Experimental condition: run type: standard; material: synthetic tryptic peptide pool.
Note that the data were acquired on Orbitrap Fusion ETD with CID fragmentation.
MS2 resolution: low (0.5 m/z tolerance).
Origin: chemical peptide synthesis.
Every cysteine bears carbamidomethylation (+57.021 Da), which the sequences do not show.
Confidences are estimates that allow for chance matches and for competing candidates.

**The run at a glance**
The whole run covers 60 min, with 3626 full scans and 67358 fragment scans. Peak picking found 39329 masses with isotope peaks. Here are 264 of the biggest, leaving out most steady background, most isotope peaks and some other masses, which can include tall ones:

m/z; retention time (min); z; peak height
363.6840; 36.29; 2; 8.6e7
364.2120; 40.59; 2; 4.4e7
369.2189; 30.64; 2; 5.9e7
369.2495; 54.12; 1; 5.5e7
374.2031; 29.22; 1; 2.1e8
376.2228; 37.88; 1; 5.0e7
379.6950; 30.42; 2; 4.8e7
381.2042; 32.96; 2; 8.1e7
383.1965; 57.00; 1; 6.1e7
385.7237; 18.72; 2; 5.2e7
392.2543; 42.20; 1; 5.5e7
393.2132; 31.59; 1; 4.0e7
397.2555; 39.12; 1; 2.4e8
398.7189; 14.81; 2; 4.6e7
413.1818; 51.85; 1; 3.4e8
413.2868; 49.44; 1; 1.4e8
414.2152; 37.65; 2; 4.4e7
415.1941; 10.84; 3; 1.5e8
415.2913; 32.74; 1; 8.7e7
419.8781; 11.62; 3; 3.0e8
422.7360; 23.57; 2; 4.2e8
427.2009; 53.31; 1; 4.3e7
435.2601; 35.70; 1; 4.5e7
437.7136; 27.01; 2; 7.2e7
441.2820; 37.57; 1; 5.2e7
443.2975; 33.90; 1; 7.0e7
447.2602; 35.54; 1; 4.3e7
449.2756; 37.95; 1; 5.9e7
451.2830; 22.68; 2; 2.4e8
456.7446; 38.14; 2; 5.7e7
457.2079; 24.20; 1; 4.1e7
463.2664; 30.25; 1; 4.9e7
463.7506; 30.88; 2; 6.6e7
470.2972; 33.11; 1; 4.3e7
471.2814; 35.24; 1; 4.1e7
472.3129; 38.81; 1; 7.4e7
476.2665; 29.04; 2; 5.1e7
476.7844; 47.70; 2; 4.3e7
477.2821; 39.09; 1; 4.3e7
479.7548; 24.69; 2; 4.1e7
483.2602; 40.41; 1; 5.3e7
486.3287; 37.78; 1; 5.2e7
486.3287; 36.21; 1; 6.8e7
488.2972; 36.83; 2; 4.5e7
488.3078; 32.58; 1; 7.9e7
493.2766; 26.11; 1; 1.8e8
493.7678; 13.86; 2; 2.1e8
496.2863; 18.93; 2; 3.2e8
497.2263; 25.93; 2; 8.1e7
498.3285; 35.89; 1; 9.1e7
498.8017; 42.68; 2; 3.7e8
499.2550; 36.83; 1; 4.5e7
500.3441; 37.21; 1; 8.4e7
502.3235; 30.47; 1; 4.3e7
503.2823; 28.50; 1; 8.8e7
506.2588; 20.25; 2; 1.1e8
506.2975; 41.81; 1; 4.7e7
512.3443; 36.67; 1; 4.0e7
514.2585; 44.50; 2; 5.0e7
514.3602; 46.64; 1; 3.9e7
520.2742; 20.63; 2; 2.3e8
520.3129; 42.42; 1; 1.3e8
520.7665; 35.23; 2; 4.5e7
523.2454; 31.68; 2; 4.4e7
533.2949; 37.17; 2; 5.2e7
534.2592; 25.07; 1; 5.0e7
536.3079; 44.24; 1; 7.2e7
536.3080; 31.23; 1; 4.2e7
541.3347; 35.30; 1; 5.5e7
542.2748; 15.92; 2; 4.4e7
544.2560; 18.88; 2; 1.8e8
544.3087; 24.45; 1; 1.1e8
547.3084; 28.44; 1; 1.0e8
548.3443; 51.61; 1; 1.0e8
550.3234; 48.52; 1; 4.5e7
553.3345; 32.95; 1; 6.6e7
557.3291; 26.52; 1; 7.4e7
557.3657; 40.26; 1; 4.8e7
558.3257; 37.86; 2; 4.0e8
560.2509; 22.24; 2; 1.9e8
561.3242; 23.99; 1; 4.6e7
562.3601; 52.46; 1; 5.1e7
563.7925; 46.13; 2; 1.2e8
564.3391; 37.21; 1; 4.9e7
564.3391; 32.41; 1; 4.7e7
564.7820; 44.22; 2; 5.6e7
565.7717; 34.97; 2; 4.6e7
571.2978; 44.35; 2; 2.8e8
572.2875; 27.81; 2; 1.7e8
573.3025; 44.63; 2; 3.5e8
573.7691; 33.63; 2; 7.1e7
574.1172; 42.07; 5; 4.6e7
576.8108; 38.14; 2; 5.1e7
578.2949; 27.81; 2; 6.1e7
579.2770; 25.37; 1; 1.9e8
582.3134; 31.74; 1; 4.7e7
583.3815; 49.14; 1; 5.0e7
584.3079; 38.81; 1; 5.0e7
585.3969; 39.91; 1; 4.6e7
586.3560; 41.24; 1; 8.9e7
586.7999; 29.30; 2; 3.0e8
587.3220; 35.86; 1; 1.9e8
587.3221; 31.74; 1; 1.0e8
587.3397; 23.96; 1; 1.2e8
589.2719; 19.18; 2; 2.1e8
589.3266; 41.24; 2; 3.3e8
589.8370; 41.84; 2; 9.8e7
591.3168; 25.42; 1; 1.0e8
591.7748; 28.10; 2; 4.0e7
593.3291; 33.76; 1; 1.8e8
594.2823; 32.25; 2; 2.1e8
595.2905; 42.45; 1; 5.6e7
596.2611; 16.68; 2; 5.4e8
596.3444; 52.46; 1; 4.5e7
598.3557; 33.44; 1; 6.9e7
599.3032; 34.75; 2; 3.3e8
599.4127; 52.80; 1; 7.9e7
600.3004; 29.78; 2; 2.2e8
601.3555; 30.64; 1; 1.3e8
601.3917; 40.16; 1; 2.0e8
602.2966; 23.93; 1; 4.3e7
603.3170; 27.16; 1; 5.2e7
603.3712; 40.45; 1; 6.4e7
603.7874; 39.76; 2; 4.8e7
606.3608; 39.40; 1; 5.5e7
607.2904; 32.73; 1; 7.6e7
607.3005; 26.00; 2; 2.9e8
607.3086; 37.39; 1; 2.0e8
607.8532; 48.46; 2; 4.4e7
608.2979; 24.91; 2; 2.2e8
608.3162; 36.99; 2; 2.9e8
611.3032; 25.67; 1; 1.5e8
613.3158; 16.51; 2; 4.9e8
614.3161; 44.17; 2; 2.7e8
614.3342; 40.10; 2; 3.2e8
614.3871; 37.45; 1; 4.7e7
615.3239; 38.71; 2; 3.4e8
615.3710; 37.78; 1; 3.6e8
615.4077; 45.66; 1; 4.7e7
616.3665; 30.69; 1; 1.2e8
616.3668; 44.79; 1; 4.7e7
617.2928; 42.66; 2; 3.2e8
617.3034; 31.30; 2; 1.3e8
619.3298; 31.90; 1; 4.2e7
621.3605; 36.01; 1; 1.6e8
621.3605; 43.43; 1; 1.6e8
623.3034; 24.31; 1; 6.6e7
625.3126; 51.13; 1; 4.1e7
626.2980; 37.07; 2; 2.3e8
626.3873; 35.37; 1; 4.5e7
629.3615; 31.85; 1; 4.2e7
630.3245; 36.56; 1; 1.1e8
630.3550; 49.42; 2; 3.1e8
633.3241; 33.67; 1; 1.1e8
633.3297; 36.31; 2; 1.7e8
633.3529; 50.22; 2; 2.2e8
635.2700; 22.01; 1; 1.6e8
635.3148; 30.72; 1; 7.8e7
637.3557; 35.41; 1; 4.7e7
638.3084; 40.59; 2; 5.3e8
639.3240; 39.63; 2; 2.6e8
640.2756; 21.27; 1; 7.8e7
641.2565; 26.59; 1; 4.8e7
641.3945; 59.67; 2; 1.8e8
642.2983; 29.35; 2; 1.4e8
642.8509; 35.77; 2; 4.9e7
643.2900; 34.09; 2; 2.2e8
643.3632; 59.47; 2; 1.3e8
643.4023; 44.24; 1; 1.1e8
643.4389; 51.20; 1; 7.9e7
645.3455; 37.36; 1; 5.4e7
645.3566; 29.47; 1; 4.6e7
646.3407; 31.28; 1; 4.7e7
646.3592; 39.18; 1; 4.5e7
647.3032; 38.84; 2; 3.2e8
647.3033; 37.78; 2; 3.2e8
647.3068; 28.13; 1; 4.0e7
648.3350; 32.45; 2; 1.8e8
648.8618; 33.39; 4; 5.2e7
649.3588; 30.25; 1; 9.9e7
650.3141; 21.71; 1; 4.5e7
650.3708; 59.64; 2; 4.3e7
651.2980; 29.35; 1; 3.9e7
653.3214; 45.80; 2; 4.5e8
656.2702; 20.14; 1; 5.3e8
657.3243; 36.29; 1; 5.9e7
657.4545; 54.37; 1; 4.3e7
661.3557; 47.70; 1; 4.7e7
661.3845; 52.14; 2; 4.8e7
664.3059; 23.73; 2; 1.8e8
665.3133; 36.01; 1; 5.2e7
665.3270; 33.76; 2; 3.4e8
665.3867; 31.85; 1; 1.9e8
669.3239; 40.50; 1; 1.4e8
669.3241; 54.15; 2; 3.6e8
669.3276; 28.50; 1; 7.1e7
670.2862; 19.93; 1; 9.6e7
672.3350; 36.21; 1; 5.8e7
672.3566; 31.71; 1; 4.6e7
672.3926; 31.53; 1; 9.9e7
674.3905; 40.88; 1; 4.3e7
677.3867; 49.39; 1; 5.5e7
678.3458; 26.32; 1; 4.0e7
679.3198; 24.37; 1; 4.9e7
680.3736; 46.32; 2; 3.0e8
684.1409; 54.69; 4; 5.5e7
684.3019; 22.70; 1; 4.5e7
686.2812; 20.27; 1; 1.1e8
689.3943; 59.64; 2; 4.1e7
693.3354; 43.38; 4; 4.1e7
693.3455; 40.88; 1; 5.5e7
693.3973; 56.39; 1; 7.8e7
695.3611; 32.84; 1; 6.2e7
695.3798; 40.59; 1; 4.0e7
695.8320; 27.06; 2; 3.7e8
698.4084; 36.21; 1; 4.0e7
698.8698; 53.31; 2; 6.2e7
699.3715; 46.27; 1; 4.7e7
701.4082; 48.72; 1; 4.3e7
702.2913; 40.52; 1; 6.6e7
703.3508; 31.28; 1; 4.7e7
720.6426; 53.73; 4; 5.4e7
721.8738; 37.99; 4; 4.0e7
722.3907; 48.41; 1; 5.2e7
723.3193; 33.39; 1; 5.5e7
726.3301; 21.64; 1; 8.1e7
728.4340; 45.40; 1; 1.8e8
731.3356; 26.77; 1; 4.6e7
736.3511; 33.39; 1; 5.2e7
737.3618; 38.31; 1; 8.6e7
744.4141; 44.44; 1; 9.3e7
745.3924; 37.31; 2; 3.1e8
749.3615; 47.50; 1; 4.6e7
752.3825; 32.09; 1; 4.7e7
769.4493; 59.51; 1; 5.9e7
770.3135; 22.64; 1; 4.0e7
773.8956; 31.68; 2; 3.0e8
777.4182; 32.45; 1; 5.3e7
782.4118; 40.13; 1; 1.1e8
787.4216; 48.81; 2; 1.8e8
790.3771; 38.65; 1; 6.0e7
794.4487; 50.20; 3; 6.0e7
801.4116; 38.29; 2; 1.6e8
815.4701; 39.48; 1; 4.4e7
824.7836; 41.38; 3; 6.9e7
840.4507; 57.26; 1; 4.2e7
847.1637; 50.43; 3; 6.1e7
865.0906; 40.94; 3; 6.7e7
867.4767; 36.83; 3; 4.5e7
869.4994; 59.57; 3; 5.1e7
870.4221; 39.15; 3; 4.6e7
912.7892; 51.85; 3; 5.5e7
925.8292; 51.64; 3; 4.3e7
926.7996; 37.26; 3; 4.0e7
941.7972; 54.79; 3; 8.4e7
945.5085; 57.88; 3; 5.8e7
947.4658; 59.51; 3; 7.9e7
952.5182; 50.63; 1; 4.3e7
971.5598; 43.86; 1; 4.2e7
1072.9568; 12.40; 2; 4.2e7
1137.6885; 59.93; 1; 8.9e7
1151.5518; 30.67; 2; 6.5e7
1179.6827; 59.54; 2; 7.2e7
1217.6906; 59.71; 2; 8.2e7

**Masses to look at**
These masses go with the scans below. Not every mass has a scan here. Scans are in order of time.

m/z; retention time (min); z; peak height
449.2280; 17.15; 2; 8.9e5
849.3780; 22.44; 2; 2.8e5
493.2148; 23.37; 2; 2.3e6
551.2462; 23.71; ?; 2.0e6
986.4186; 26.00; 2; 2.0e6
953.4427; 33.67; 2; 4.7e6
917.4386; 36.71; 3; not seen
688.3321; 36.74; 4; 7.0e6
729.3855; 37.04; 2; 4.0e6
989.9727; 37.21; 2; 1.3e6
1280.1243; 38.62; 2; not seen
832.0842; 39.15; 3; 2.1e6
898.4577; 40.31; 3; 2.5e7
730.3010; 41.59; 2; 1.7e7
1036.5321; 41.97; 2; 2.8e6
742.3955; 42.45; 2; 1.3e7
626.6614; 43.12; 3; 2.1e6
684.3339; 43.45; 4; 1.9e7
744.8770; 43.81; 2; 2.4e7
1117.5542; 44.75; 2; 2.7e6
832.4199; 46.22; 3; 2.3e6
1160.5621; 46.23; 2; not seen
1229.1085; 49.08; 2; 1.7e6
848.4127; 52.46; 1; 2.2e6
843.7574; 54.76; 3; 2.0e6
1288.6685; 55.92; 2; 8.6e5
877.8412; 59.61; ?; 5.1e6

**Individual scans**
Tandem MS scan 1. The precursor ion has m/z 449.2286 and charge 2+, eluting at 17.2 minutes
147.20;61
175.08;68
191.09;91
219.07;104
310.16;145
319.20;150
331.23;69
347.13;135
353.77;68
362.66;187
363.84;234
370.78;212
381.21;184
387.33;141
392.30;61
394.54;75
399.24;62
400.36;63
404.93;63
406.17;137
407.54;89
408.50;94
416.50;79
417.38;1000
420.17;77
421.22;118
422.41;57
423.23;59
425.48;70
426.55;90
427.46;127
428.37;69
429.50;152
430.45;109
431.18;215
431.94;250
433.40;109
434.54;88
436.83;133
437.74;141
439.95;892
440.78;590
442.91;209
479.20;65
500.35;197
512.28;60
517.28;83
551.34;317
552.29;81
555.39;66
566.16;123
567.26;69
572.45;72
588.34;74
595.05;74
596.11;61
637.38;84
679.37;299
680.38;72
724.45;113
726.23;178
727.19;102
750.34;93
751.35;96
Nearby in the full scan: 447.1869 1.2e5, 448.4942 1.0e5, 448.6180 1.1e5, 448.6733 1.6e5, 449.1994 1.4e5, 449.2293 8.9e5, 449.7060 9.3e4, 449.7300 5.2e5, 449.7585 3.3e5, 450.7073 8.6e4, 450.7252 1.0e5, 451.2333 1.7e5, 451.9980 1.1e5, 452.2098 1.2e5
Match: M(ox)AQGLAYK (confidence 99%)
Assignments:
147.20	y1+
191.09	a2+
219.07	b2+
310.16	y2+
319.20	a3+
347.13	b3+
381.21	y3+
439.95	precursor-H2O++
517.28	b5+
551.34	y5+
552.29	y5+ 13C
588.34	b6+
679.37	y6+
680.38	y6+ 13C
750.34	y7+
751.35	b7+

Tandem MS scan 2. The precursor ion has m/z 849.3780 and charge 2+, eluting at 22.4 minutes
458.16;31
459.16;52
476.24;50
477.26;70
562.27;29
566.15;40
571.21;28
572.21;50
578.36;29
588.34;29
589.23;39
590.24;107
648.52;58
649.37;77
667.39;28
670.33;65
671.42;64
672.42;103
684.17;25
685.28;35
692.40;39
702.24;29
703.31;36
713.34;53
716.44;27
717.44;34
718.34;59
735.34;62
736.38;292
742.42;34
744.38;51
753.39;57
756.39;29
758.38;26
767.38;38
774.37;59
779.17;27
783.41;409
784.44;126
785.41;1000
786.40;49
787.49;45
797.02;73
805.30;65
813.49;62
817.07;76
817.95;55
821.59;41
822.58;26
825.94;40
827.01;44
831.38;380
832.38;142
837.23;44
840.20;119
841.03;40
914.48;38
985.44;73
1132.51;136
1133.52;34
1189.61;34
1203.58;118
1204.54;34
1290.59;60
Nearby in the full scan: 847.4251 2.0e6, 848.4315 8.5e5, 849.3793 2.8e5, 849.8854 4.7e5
Match: LQREEEEAFASSQSS (confidence 90%)
Assignments:
477.26	y5-H2O+
566.15	y6+
713.34	y7+
785.41	b6+
786.40	b6+ 13C
840.20	precursor-H2O++
914.48	b7+
985.44	b8+
1132.51	b9+
1133.52	b9+ 13C
1203.58	b10+
1204.54	b10+ 13C
1290.59	b11+

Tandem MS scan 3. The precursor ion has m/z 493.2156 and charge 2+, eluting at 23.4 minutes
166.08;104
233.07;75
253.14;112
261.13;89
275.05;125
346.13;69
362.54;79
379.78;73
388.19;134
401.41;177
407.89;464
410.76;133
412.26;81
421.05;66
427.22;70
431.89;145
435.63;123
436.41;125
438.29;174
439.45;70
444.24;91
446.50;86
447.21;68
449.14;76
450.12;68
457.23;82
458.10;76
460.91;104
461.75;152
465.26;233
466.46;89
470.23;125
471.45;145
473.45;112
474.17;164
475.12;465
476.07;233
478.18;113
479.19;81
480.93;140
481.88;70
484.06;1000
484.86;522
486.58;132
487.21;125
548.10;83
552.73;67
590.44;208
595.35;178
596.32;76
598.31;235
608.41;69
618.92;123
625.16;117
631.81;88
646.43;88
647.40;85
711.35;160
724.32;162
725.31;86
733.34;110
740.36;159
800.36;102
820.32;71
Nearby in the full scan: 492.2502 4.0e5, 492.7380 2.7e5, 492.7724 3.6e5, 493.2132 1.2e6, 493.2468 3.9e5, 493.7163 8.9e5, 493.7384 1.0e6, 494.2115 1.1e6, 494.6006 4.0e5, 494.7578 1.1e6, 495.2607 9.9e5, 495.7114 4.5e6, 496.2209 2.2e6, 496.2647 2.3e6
Match: CNLCGKSF (confidence 50%) / CNICGKSF (confidence 50%)
The I/L forms fit the peaks equally well.
Assignments (best match):
166.08	y1+
253.14	y2+
275.05	b2+
388.19	b3+
438.29	y4+
439.45	y4+ 13C
484.06	precursor-H2O++
598.31	y5+
711.35	y6+
733.34	b6+
820.32	b7+

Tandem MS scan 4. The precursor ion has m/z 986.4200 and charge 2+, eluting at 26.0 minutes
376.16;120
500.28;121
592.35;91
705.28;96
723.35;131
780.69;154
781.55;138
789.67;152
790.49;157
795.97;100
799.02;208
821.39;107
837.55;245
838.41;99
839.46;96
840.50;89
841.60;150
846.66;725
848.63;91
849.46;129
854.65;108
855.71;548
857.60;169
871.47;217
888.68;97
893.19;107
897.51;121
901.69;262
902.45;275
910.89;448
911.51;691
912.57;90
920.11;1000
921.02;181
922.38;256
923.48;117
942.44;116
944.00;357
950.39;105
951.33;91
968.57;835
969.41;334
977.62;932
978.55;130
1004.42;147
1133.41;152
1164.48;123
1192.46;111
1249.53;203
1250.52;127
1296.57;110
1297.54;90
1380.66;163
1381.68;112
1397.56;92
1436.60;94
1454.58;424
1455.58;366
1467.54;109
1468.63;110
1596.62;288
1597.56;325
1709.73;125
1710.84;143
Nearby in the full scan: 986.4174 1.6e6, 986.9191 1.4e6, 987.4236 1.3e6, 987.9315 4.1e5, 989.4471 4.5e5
Match: TETSVGTYESHSTSELED (confidence 99%)
Assignments:
376.16	y3+
500.28	b5-H2O+
592.35	y5+
799.02	b15++
821.39	b8-H2O+
855.71	b16++
871.47	y16++
920.11	b17++
950.39	b9-H2O+
968.57	b9+
969.41	b9+ 13C
977.62	precursor-H2O++
1004.42	y9+
1133.41	y10+
1192.46	b11+
1296.57	y11+
1297.54	y11+ 13C
1380.66	b13+
1381.68	b13+ 13C
1397.56	y12+
1436.60	y13-H2O+
1454.58	y13+
1455.58	y13+ 13C
1467.54	b14+
1468.63	b14+ 13C
1596.62	b15+
1597.56	b15+ 13C
1709.73	b16+
1710.84	b16+ 13C

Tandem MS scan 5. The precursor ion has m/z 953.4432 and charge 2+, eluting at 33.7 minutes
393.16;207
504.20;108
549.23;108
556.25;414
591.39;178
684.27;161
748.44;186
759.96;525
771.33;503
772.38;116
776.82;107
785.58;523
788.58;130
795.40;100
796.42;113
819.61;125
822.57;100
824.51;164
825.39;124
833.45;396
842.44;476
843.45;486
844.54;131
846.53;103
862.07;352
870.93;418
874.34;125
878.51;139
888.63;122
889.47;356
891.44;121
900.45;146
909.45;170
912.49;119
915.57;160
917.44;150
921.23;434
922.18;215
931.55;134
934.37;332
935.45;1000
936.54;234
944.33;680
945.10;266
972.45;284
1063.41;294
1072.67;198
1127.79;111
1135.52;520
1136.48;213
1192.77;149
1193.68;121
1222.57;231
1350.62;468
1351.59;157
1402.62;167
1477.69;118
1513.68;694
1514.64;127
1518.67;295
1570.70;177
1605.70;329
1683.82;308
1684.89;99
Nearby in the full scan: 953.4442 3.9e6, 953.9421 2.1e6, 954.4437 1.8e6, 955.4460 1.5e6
Match: GTTGAPKMVEYSQYGLGM(ox) (confidence 99%)
Assignments:
393.16	y4+
556.25	y5+
684.27	y6+
759.96	y13++
771.33	y7+
772.38	y7+ 13C
795.40	y14++
842.44	b16++
843.45	b9+
844.54	b9+ 13C
870.93	b17++
874.34	y16++
917.44	y8-NH3+
934.37	y8+
944.33	precursor-H2O++
972.45	b10+
1063.41	y9+
1135.52	b11+
1136.48	b11+ 13C
1222.57	b12+
1350.62	b13+
1351.59	b13+ 13C
1513.68	b14+
1514.64	b14+ 13C
1518.67	y13+
1570.70	b15+
1683.82	b16+
1684.89	b16+ 13C

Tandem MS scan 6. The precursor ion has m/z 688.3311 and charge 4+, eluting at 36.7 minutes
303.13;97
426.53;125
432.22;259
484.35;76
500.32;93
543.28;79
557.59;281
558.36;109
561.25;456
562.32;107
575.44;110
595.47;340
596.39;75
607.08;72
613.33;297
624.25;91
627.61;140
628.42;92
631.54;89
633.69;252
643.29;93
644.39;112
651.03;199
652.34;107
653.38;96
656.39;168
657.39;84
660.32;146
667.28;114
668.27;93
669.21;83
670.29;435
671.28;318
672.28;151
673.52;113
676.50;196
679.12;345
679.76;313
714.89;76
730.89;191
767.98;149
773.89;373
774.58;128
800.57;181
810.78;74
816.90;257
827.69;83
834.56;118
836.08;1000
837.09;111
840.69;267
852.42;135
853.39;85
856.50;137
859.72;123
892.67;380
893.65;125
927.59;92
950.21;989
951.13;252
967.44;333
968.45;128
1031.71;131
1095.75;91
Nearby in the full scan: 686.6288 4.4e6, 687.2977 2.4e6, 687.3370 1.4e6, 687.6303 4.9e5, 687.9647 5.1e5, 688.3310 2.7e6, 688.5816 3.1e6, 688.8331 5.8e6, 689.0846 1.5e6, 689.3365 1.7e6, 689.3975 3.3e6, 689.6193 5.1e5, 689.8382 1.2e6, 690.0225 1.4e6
Match: LHIDM(ox)TPFLKESGNALDYQEEAGR (confidence 99%)
Assignments:
303.13	y3+
432.22	y4+
484.35	y8++
543.28	y5-H2O+
561.25	y5+
562.32	y5+ 13C
595.47	b16+++
607.08	b10++
714.89	b12++
773.89	b20+++
800.57	b14++
836.08	b15++
852.42	y7+
853.39	y7+ 13C
892.67	b16++
950.21	b17++
967.44	y8+
968.45	y8+ 13C
1031.71	b18++
1095.75	b19++

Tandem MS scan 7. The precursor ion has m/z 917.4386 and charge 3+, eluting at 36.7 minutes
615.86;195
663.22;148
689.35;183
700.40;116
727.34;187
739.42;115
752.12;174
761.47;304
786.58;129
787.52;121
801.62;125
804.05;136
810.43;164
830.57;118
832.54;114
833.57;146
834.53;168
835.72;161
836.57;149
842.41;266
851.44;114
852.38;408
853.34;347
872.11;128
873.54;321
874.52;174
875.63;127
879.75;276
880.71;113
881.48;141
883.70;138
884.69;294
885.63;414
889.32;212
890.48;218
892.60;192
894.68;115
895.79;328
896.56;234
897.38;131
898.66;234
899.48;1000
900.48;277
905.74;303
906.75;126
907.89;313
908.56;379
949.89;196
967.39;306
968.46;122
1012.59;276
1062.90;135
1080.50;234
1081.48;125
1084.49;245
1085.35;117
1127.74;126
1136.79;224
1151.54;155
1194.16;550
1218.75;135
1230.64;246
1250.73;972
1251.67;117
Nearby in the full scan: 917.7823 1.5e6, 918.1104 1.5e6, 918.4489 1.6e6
The same neutral mass as scan 6, at another charge and at about the same time. The peaks in common include that scan's b16++, b17++, y7+ and y8+.
Match: LHIDM(ox)TPFLKESGNALDYQEEAGR (confidence 99%)
Assignments:
689.35	y6+
727.34	b6+
852.38	y7+
890.48	y16++
892.60	b16++
949.89	b17++
967.39	y8+
968.46	y8+ 13C
1012.59	y18++
1080.50	y9+
1081.48	y9+ 13C
1084.49	b9+
1085.35	b9+ 13C
1136.79	y20++
1151.54	y10+
1194.16	y21++
1250.73	y22++

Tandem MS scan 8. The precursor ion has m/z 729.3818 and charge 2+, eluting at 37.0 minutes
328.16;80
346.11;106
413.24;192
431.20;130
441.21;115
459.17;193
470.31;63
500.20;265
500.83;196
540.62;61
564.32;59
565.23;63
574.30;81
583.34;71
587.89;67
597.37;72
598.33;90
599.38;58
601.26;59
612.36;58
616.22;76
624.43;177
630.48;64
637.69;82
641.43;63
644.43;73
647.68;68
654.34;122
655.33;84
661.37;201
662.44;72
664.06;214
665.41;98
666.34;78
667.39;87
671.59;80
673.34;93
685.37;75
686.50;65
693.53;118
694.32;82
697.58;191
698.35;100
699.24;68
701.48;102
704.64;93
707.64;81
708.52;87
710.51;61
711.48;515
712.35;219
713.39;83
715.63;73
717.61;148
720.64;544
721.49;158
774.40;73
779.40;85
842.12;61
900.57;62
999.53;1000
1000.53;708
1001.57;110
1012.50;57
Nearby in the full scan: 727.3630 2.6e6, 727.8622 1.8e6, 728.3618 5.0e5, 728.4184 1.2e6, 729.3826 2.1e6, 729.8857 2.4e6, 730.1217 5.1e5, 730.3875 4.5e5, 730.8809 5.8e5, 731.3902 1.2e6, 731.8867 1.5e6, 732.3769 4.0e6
Match: ETDIPQLSQASRL (confidence 99%)
Assignments:
328.16	b3-H2O+
346.11	b3+
431.20	a4+
441.21	b4-H2O+
459.17	b4+
500.20	y9++
574.30	y5+
644.43	y6-NH3+
661.37	y6+
662.44	y6+ 13C
720.64	precursor-H2O++
774.40	y7+
779.40	b7-H2O+
999.53	y9+
1000.53	y9+ 13C
1012.50	b9+

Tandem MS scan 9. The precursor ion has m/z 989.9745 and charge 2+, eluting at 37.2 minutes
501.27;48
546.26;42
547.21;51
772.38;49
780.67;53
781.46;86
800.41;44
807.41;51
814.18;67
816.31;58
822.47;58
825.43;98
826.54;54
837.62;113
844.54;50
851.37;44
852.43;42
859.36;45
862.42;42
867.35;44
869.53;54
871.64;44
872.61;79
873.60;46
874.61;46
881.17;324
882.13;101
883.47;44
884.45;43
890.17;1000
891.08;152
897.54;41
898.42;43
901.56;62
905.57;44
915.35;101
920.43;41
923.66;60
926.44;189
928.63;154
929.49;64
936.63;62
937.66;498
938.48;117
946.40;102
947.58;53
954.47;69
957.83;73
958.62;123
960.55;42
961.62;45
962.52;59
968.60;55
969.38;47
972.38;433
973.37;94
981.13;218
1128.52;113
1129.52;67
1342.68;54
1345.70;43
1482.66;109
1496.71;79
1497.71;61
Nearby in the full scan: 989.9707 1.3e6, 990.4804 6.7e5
Match: AEPGQPVHALQGCTWQLS (confidence 90%)
Assignments:
816.31	b8+
851.37	y7+
869.53	b9-H2O+
881.17	b16++ or y16-H2O++
890.17	y16++
928.63	b17-H2O++
937.66	b17++
954.47	y17++
981.13	precursor-H2O++
1128.52	b11+
1129.52	b11+ 13C
1345.70	b13+
1496.71	y13+
1497.71	y13+ 13C

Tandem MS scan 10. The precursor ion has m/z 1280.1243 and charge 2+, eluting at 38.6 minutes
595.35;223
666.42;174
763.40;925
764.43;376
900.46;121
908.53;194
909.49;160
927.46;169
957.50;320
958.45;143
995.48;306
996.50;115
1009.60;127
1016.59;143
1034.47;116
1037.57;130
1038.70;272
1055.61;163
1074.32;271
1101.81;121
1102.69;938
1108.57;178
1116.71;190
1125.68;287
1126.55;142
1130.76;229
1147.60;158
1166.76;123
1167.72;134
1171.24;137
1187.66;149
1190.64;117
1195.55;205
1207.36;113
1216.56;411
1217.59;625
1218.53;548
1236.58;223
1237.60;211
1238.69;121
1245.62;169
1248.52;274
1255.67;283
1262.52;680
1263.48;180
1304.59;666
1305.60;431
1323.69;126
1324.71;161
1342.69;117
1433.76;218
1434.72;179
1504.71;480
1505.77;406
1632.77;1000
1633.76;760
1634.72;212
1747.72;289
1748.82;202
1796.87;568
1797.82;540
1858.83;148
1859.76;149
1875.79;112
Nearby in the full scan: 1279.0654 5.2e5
Match: GEILASLQDGAAESPYGHPAGIDYK (confidence 99%)
Assignments:
595.35	y5+
666.42	b7-H2O+ or y6+
763.40	y7+
764.43	y7+ 13C
900.46	y8+
927.46	b9+
957.50	y9+
958.45	y9+ 13C
1037.57	b11-H2O+
1038.70	y20++
1055.61	b11+
1108.57	b12-H2O+
1125.68	b23++
1130.76	y22++
1217.59	y11+
1218.53	y11+ 13C
1255.67	b13+
1304.59	y12+
1305.60	y12+ 13C
1324.71	b14-H2O+
1342.69	b14+
1433.76	y13+
1434.72	y13+ 13C
1504.71	y14+
1505.77	y14+ 13C
1632.77	y16+
1633.76	y16+ 13C
1747.72	y17+
1748.82	y17+ 13C
1796.87	b18+
1797.82	b18+ 13C
1858.83	y18-NH3+
1859.76	y18-NH3+ 13C
1875.79	y18+

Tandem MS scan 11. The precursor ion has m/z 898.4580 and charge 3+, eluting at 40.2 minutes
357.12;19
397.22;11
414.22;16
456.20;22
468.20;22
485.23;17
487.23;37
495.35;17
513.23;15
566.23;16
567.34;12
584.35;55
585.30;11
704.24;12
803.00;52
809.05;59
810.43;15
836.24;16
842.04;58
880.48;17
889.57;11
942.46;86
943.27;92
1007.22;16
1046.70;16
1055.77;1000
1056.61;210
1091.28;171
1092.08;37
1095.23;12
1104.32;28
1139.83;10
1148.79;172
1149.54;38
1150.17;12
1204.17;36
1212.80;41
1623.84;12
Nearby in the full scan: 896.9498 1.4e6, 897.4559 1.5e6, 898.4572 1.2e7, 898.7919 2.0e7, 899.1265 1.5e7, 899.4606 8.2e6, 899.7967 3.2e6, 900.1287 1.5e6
Match: VAVQDAPEPPAFTQAAYHLTVPENK (confidence 90%)
Assignments:
487.23	y4+
584.35	b6+
585.30	b6+ 13C
809.05	y22+++
842.04	y23+++
942.46	y17++
1055.77	y19++
1091.28	y20++
1104.32	b21++
1148.79	y21++
1212.80	y22++

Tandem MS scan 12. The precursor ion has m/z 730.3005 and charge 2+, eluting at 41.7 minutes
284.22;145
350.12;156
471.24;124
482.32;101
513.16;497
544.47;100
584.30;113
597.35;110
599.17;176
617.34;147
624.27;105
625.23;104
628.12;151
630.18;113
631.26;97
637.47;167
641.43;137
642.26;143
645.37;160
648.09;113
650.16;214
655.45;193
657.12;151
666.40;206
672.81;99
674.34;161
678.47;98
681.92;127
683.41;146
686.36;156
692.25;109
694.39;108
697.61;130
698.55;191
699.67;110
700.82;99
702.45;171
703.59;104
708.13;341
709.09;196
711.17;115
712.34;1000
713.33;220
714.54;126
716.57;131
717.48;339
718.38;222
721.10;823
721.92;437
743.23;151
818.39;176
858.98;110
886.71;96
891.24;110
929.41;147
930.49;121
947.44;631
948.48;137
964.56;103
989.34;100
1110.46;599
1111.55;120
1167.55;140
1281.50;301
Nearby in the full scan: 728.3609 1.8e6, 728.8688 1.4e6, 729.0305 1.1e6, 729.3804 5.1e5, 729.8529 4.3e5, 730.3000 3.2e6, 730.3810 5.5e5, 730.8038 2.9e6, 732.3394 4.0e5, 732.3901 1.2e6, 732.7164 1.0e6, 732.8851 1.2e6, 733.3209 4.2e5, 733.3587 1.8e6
Match: DFAHVFTEYGNC (confidence 99%)
Assignments:
350.12	y3+
471.24	b4+
513.16	y4+
642.26	y5+
672.81	y11++
717.48	b6+
721.10	precursor-H2O++
743.23	y6+
818.39	b7+
929.41	b8-H2O+
947.44	b8+
948.48	b8+ 13C
989.34	y8+
1110.46	b9+
1111.55	b9+ 13C
1167.55	b10+
1281.50	b11+

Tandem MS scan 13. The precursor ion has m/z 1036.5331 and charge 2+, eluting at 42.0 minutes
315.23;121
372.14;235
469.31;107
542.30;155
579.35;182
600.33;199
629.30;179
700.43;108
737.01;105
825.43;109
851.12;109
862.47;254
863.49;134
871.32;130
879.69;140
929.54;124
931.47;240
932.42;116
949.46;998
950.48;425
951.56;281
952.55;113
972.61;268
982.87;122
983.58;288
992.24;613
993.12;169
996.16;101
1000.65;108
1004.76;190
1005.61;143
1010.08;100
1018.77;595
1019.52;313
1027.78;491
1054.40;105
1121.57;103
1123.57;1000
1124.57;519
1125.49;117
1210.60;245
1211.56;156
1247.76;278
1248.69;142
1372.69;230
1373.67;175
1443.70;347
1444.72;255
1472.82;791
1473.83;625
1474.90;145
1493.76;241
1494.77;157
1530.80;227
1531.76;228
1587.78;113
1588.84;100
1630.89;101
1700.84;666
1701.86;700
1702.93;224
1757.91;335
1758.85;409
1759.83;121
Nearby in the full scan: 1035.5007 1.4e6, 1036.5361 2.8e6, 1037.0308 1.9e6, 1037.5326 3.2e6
Match: GASLLHPWSPPTQASGLGPQA (confidence 99%)
Assignments:
315.23	y3+
372.14	y4+
542.30	y6+
579.35	b6+
629.30	y7+
700.43	y8+
851.12	b17++
862.47	b8+
863.49	b8+ 13C
879.69	b18++
929.54	y10+
931.47	b9-H2O+
932.42	b9-H2O+ 13C
949.46	b9+
950.48	b9+ 13C
972.61	y19++
992.24	b20++
1027.78	precursor-H2O++
1123.57	y12+
1124.57	y12+ 13C
1210.60	y13+
1211.56	y13+ 13C
1372.69	b13+
1373.67	b13+ 13C
1443.70	b14+
1444.72	b14+ 13C
1493.76	y15+
1494.77	y15+ 13C
1530.80	b15+
1531.76	b15+ 13C
1587.78	b16+
1588.84	b16+ 13C
1630.89	y16+
1700.84	b17+
1701.86	b17+ 13C
1757.91	b18+
1758.85	b18+ 13C

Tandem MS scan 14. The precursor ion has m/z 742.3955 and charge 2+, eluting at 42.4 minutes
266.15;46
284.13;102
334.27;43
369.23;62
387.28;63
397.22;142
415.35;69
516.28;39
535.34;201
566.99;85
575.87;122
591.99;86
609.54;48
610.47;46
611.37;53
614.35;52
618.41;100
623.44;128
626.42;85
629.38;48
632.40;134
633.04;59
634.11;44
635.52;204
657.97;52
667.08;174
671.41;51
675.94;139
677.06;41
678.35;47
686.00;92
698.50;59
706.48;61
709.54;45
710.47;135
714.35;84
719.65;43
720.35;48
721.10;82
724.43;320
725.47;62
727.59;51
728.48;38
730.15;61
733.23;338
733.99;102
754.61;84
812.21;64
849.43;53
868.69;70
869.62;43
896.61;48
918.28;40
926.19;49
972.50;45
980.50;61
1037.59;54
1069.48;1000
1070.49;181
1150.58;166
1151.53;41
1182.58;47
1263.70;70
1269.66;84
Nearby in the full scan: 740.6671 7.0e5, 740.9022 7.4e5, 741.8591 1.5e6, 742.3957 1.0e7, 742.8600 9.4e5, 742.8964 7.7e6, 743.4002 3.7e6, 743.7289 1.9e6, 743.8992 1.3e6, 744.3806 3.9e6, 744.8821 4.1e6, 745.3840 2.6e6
Match: ITSLPAM(ox)HLGLLSD (confidence 99%)
Assignments:
284.13	b3-H2O+
334.27	y3+
387.28	a4+
397.22	b4-H2O+
415.35	b4+
535.34	y10++
575.87	b11++
591.99	y11++
626.42	y12-H2O++
632.40	b12++
635.52	y12++
675.94	b13++
686.00	y13++
733.23	precursor-H2O++
754.61	y7+
849.43	b8-H2O+
972.50	y9+
980.50	b9+
1037.59	b10+
1069.48	y10+
1070.49	y10+ 13C
1150.58	b11+
1151.53	b11+ 13C
1182.58	y11+
1263.70	b12+
1269.66	y12+

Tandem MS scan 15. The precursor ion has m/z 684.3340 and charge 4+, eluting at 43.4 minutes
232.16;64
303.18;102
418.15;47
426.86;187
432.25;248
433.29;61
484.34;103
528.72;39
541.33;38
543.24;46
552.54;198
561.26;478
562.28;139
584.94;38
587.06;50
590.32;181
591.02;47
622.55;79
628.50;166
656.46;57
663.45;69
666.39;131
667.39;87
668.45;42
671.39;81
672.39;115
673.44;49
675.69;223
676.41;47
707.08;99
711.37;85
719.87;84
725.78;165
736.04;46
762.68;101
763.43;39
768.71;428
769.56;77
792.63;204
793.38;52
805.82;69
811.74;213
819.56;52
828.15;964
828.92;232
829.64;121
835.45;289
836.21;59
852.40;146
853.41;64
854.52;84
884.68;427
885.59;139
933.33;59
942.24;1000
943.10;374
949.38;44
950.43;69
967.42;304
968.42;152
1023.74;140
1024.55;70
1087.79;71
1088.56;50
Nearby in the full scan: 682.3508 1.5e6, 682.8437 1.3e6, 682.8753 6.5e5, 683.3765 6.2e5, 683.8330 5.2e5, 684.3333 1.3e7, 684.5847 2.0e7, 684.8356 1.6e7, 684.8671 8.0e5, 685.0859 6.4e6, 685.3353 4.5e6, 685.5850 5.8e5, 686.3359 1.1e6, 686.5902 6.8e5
Against scan 7, the neutral mass is about 15.99 Da lighter. Shared peaks include scan 7's y7+ and y8+. Shifted by that mass, divided by the ion's charge: that scan's b6+ to 711.37, b16++ to 884.68, b17++ to 942.24.
Match: LHIDMTPFLKESGNALDYQEEAGR (confidence 99%)
Assignments:
232.16	y2+
303.18	y3+
426.86	y7++
432.25	y4+
433.29	y4+ 13C
484.34	y8++
543.24	y5-H2O+
552.54	b15+++
561.26	y5+
562.28	y5+ 13C
628.50	b17+++
663.45	b11++
671.39	y6-H2O+
672.39	y6-NH3+
673.44	y6-NH3+ 13C
675.69	y18+++
707.08	b12++
711.37	b6+
768.71	b20+++
792.63	b14++
811.74	b21+++
828.15	b15++
835.45	y7-NH3+ or b22+++
852.40	y7+
853.41	y7+ 13C
884.68	b16++
942.24	b17++
949.38	y8-H2O+
950.43	y8-NH3+
967.42	y8+
968.42	y8+ 13C
1023.74	b18++
1087.79	b19++

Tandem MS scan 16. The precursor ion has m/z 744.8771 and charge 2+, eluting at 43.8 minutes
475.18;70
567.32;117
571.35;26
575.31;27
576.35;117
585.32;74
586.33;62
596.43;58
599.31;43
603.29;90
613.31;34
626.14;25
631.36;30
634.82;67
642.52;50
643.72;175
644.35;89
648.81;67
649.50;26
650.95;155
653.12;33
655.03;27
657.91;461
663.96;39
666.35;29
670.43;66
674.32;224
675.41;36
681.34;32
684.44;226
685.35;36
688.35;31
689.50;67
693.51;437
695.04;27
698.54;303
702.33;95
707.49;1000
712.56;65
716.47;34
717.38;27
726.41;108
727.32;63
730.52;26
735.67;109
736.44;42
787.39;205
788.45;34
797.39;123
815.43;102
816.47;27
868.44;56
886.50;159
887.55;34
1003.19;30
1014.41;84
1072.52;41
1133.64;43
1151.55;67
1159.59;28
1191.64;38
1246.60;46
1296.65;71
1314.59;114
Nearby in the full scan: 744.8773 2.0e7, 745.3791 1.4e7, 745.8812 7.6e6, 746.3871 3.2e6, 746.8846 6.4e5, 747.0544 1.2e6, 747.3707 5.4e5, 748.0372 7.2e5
Match: ELSSWVLAQHYVG (confidence 99%)
Assignments:
475.18	y4+
575.31	a5+
576.35	b10++
603.29	y5+ or b5+
657.91	b11++
674.32	y6+
675.41	y6+ 13C
684.44	b6-H2O+
685.35	b6-H2O+ 13C
698.54	b12-H2O++
702.33	b6+
707.49	b12++
735.67	precursor-H2O++
787.39	y7+
788.45	y7+ 13C
797.39	b7-H2O+
815.43	b7+
816.47	b7+ 13C
886.50	y8+ or b8+
1014.41	b9+
1072.52	y9+
1133.64	b10-H2O+
1151.55	b10+
1159.59	y10+
1246.60	y11+
1296.65	b11-H2O+
1314.59	b11+

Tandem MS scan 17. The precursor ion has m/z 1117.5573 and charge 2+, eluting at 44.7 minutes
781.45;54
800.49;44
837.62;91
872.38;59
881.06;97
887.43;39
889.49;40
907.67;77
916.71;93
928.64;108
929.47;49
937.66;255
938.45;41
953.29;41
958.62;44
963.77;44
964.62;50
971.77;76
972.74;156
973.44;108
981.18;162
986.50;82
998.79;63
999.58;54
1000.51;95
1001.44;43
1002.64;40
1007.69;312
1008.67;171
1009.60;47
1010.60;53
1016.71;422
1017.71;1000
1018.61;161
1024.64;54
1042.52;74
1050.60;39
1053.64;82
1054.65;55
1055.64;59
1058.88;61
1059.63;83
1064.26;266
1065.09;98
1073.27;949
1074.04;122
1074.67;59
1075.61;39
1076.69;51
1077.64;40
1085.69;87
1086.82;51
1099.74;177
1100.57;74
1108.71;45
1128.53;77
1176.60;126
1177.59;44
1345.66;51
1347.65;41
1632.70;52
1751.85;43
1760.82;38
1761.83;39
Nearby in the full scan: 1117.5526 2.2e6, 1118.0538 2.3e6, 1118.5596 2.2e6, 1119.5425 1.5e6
Relative to scan 9, the neutral mass is about 255.17 Da heavier. The peaks in common include scan 9's b11+, b13+ and b17++. Moved by the same mass, divided by the ion's charge: that scan's y13+ to 1751.85 (y16+ here), y16++ to 1017.71 (y19++ here).
Match: AEPGQPVHALQGCTWQLSALA (confidence 99%)
Assignments:
881.06	b16++
887.43	b9+
889.49	y8+
937.66	b17++
981.18	b18++
1000.51	b10+
1001.44	b10+ 13C
1007.69	b19-H2O++
1016.71	b19++
1017.71	y19++
1073.27	b20++ or y20-H2O++
1108.71	precursor-H2O++
1128.53	b11+
1345.66	b13+
1347.65	y12+
1632.70	b15+
1751.85	y16+
1760.82	b16+
1761.83	b16+ 13C

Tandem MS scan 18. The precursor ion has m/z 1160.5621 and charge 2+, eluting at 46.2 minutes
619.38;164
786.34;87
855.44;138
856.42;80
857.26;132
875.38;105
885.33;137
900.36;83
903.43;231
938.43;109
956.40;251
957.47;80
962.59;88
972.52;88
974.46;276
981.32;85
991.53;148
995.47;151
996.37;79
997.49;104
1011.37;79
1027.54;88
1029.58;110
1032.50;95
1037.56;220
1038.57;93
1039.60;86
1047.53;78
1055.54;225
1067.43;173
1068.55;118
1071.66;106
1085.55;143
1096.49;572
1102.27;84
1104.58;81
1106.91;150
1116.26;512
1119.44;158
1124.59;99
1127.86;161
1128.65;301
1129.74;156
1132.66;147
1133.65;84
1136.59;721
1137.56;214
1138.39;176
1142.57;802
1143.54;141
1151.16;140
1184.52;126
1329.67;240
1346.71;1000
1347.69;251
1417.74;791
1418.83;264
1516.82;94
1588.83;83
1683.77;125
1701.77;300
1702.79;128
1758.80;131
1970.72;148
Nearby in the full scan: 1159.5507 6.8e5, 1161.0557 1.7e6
Match: VDDEEDTVAPLPGHLLGPDPYA (confidence 90%)
Assignments:
619.38	y6+
786.34	b7-H2O+
875.38	a8+
885.33	b8-H2O+
903.43	b8+
956.40	b9-H2O+
957.47	b9-H2O+ 13C
974.46	b9+
1116.26	b21++
1136.59	y11+
1137.56	y11+ 13C
1184.52	b11+
1346.71	y13+
1347.69	y13+ 13C
1417.74	y14+
1418.83	y14+ 13C
1516.82	y15+
1588.83	b15+
1683.77	b16-H2O+
1701.77	b16+
1702.79	b16+ 13C
1758.80	b17+

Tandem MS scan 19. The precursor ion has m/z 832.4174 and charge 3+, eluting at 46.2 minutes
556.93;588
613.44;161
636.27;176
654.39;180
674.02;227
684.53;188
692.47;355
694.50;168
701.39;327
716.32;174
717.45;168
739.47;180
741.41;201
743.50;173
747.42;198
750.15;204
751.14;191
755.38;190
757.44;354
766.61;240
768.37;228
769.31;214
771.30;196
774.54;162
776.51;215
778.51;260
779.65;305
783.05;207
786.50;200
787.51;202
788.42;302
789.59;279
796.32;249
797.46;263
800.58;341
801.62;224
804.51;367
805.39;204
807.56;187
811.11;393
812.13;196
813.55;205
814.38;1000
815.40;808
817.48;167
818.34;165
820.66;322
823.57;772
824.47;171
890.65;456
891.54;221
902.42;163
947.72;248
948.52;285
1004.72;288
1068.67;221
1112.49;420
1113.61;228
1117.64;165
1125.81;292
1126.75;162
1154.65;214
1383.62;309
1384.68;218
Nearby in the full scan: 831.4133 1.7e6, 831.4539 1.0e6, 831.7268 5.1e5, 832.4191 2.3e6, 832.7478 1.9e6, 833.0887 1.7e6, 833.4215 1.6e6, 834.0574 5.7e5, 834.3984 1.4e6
Match: MDIQLDPARDDLPLM(ox)ANTSHIL (confidence 99%)
Assignments:
556.93	y10++
613.44	y11++
636.27	b11++
684.53	y6+
692.47	b12++
716.32	b6+
755.38	y7+
796.32	b7-NH3+
797.46	b14++ or y14-H2O++
813.55	b7+
890.65	y16++
902.42	y8+
1004.72	y18++
1068.67	y19++
1112.49	y10+
1113.61	y10+ 13C
1383.62	b12+
1384.68	b12+ 13C

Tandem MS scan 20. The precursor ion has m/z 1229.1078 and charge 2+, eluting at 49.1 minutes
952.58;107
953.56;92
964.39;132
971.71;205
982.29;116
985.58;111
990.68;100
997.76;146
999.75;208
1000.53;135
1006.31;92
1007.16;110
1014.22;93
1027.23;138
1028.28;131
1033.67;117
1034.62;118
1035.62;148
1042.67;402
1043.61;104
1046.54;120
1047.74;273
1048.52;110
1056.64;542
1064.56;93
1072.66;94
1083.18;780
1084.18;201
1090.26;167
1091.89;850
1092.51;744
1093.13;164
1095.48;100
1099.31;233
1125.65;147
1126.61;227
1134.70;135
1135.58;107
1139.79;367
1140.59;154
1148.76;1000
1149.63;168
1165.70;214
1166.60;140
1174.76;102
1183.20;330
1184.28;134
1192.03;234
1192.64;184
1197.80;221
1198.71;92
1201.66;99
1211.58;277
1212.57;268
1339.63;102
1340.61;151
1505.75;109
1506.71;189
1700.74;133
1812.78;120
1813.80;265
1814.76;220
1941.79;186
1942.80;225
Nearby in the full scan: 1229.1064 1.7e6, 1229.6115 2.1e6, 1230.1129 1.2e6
Match: VGVCTLHGGTLEDSCLLQGLAISG (confidence 45%)
Assignments:
964.39	b10-H2O+
982.29	b10+
1091.89	b21++
1092.51	y21-H2O++
1095.48	b11+
1339.63	b13+
1812.78	b17+

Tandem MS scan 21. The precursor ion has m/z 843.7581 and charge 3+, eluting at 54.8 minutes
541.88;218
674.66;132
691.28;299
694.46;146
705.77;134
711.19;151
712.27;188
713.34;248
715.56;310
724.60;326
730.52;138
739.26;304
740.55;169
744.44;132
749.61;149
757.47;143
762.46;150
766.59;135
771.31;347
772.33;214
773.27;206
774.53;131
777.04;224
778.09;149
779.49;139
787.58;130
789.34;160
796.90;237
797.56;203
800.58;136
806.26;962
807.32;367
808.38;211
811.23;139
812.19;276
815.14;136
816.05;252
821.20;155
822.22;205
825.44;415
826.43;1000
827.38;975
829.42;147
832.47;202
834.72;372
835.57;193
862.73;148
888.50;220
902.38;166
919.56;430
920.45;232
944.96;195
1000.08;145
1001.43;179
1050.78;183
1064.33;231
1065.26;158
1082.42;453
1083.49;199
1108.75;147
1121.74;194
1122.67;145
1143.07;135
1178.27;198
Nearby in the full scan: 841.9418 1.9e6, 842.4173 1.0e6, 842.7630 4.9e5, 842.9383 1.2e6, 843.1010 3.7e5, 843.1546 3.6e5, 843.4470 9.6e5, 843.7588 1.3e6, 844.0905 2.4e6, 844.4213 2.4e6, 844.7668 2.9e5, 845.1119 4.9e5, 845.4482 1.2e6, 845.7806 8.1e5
Match: SLPAMHLGLLSDLVYLDCQNNR (confidence 99%)
Assignments:
541.88	y8++
691.28	y5+
724.60	b14++
789.34	b8-H2O+ or y6-NH3+
806.26	y6+
862.73	b16++
902.38	y7-NH3+ or b9-H2O+
1000.08	b18++
1082.42	y8+
1083.49	y8+ 13C
1178.27	b21++

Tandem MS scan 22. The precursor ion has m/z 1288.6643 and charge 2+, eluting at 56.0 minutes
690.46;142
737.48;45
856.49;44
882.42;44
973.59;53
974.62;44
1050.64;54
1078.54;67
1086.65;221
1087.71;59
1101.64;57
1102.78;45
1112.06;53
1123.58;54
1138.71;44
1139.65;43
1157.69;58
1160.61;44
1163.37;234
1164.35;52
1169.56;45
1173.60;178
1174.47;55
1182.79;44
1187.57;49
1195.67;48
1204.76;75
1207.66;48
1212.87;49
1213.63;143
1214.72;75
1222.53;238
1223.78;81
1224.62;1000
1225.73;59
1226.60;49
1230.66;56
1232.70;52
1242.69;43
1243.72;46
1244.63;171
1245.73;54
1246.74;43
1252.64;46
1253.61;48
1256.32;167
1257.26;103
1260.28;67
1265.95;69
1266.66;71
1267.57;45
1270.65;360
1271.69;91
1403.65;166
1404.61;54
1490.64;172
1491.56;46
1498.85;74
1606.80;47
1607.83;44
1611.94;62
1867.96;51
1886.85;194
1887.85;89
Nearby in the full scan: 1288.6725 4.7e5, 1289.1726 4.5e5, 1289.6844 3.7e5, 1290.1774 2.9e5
Match: YSVKVLPWLSPEVLQQNLQGYD (confidence 90%)
Assignments:
690.46	b6+
973.59	b8+
1078.54	y9+
1086.65	b9+
1087.71	b9+ 13C
1160.61	y10-NH3+
1173.60	b10+
1174.47	b10+ 13C
1242.69	a11+
1252.64	b11-H2O+
1253.61	b11-NH3+
1270.65	b11+
1271.69	b11+ 13C
1403.65	y12+
1404.61	y12+ 13C
1490.64	y13+
1491.56	y13+ 13C
1498.85	b13+
1611.94	b14+
1867.96	b16+
1886.85	y16+
1887.85	y16+ 13C

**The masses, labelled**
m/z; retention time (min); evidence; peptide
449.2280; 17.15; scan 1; M(ox)AQGLAYK
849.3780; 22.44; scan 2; LQREEEEAFASSQSS
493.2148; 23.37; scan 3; CNLCGKSF (I or L uncertain)
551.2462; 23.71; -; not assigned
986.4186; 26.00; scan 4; TETSVGTYESHSTSELED
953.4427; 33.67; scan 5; GTTGAPKMVEYSQYGLGM(ox)
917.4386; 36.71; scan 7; LHIDM(ox)TPFLKESGNALDYQEEAGR
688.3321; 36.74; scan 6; LHIDM(ox)TPFLKESGNALDYQEEAGR
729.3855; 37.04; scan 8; ETDIPQLSQASRL
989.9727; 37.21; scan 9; AEPGQPVHALQGCTWQLS
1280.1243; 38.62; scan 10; GEILASLQDGAAESPYGHPAGIDYK
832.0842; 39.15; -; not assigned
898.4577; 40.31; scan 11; VAVQDAPEPPAFTQAAYHLTVPENK
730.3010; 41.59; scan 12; DFAHVFTEYGNC
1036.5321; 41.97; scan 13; GASLLHPWSPPTQASGLGPQA
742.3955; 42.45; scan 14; ITSLPAM(ox)HLGLLSD
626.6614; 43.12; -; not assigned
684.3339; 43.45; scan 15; LHIDMTPFLKESGNALDYQEEAGR
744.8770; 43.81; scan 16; ELSSWVLAQHYVG
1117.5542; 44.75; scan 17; AEPGQPVHALQGCTWQLSALA
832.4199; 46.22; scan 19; MDIQLDPARDDLPLM(ox)ANTSHIL
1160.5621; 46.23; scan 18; VDDEEDTVAPLPGHLLGPDPYA
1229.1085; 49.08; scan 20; VGVCTLHGGTLEDSCLLQGLAISG (only a guess)
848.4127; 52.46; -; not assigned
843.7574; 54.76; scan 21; SLPAMHLGLLSDLVYLDCQNNR
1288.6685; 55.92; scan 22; YSVKVLPWLSPEVLQQNLQGYD
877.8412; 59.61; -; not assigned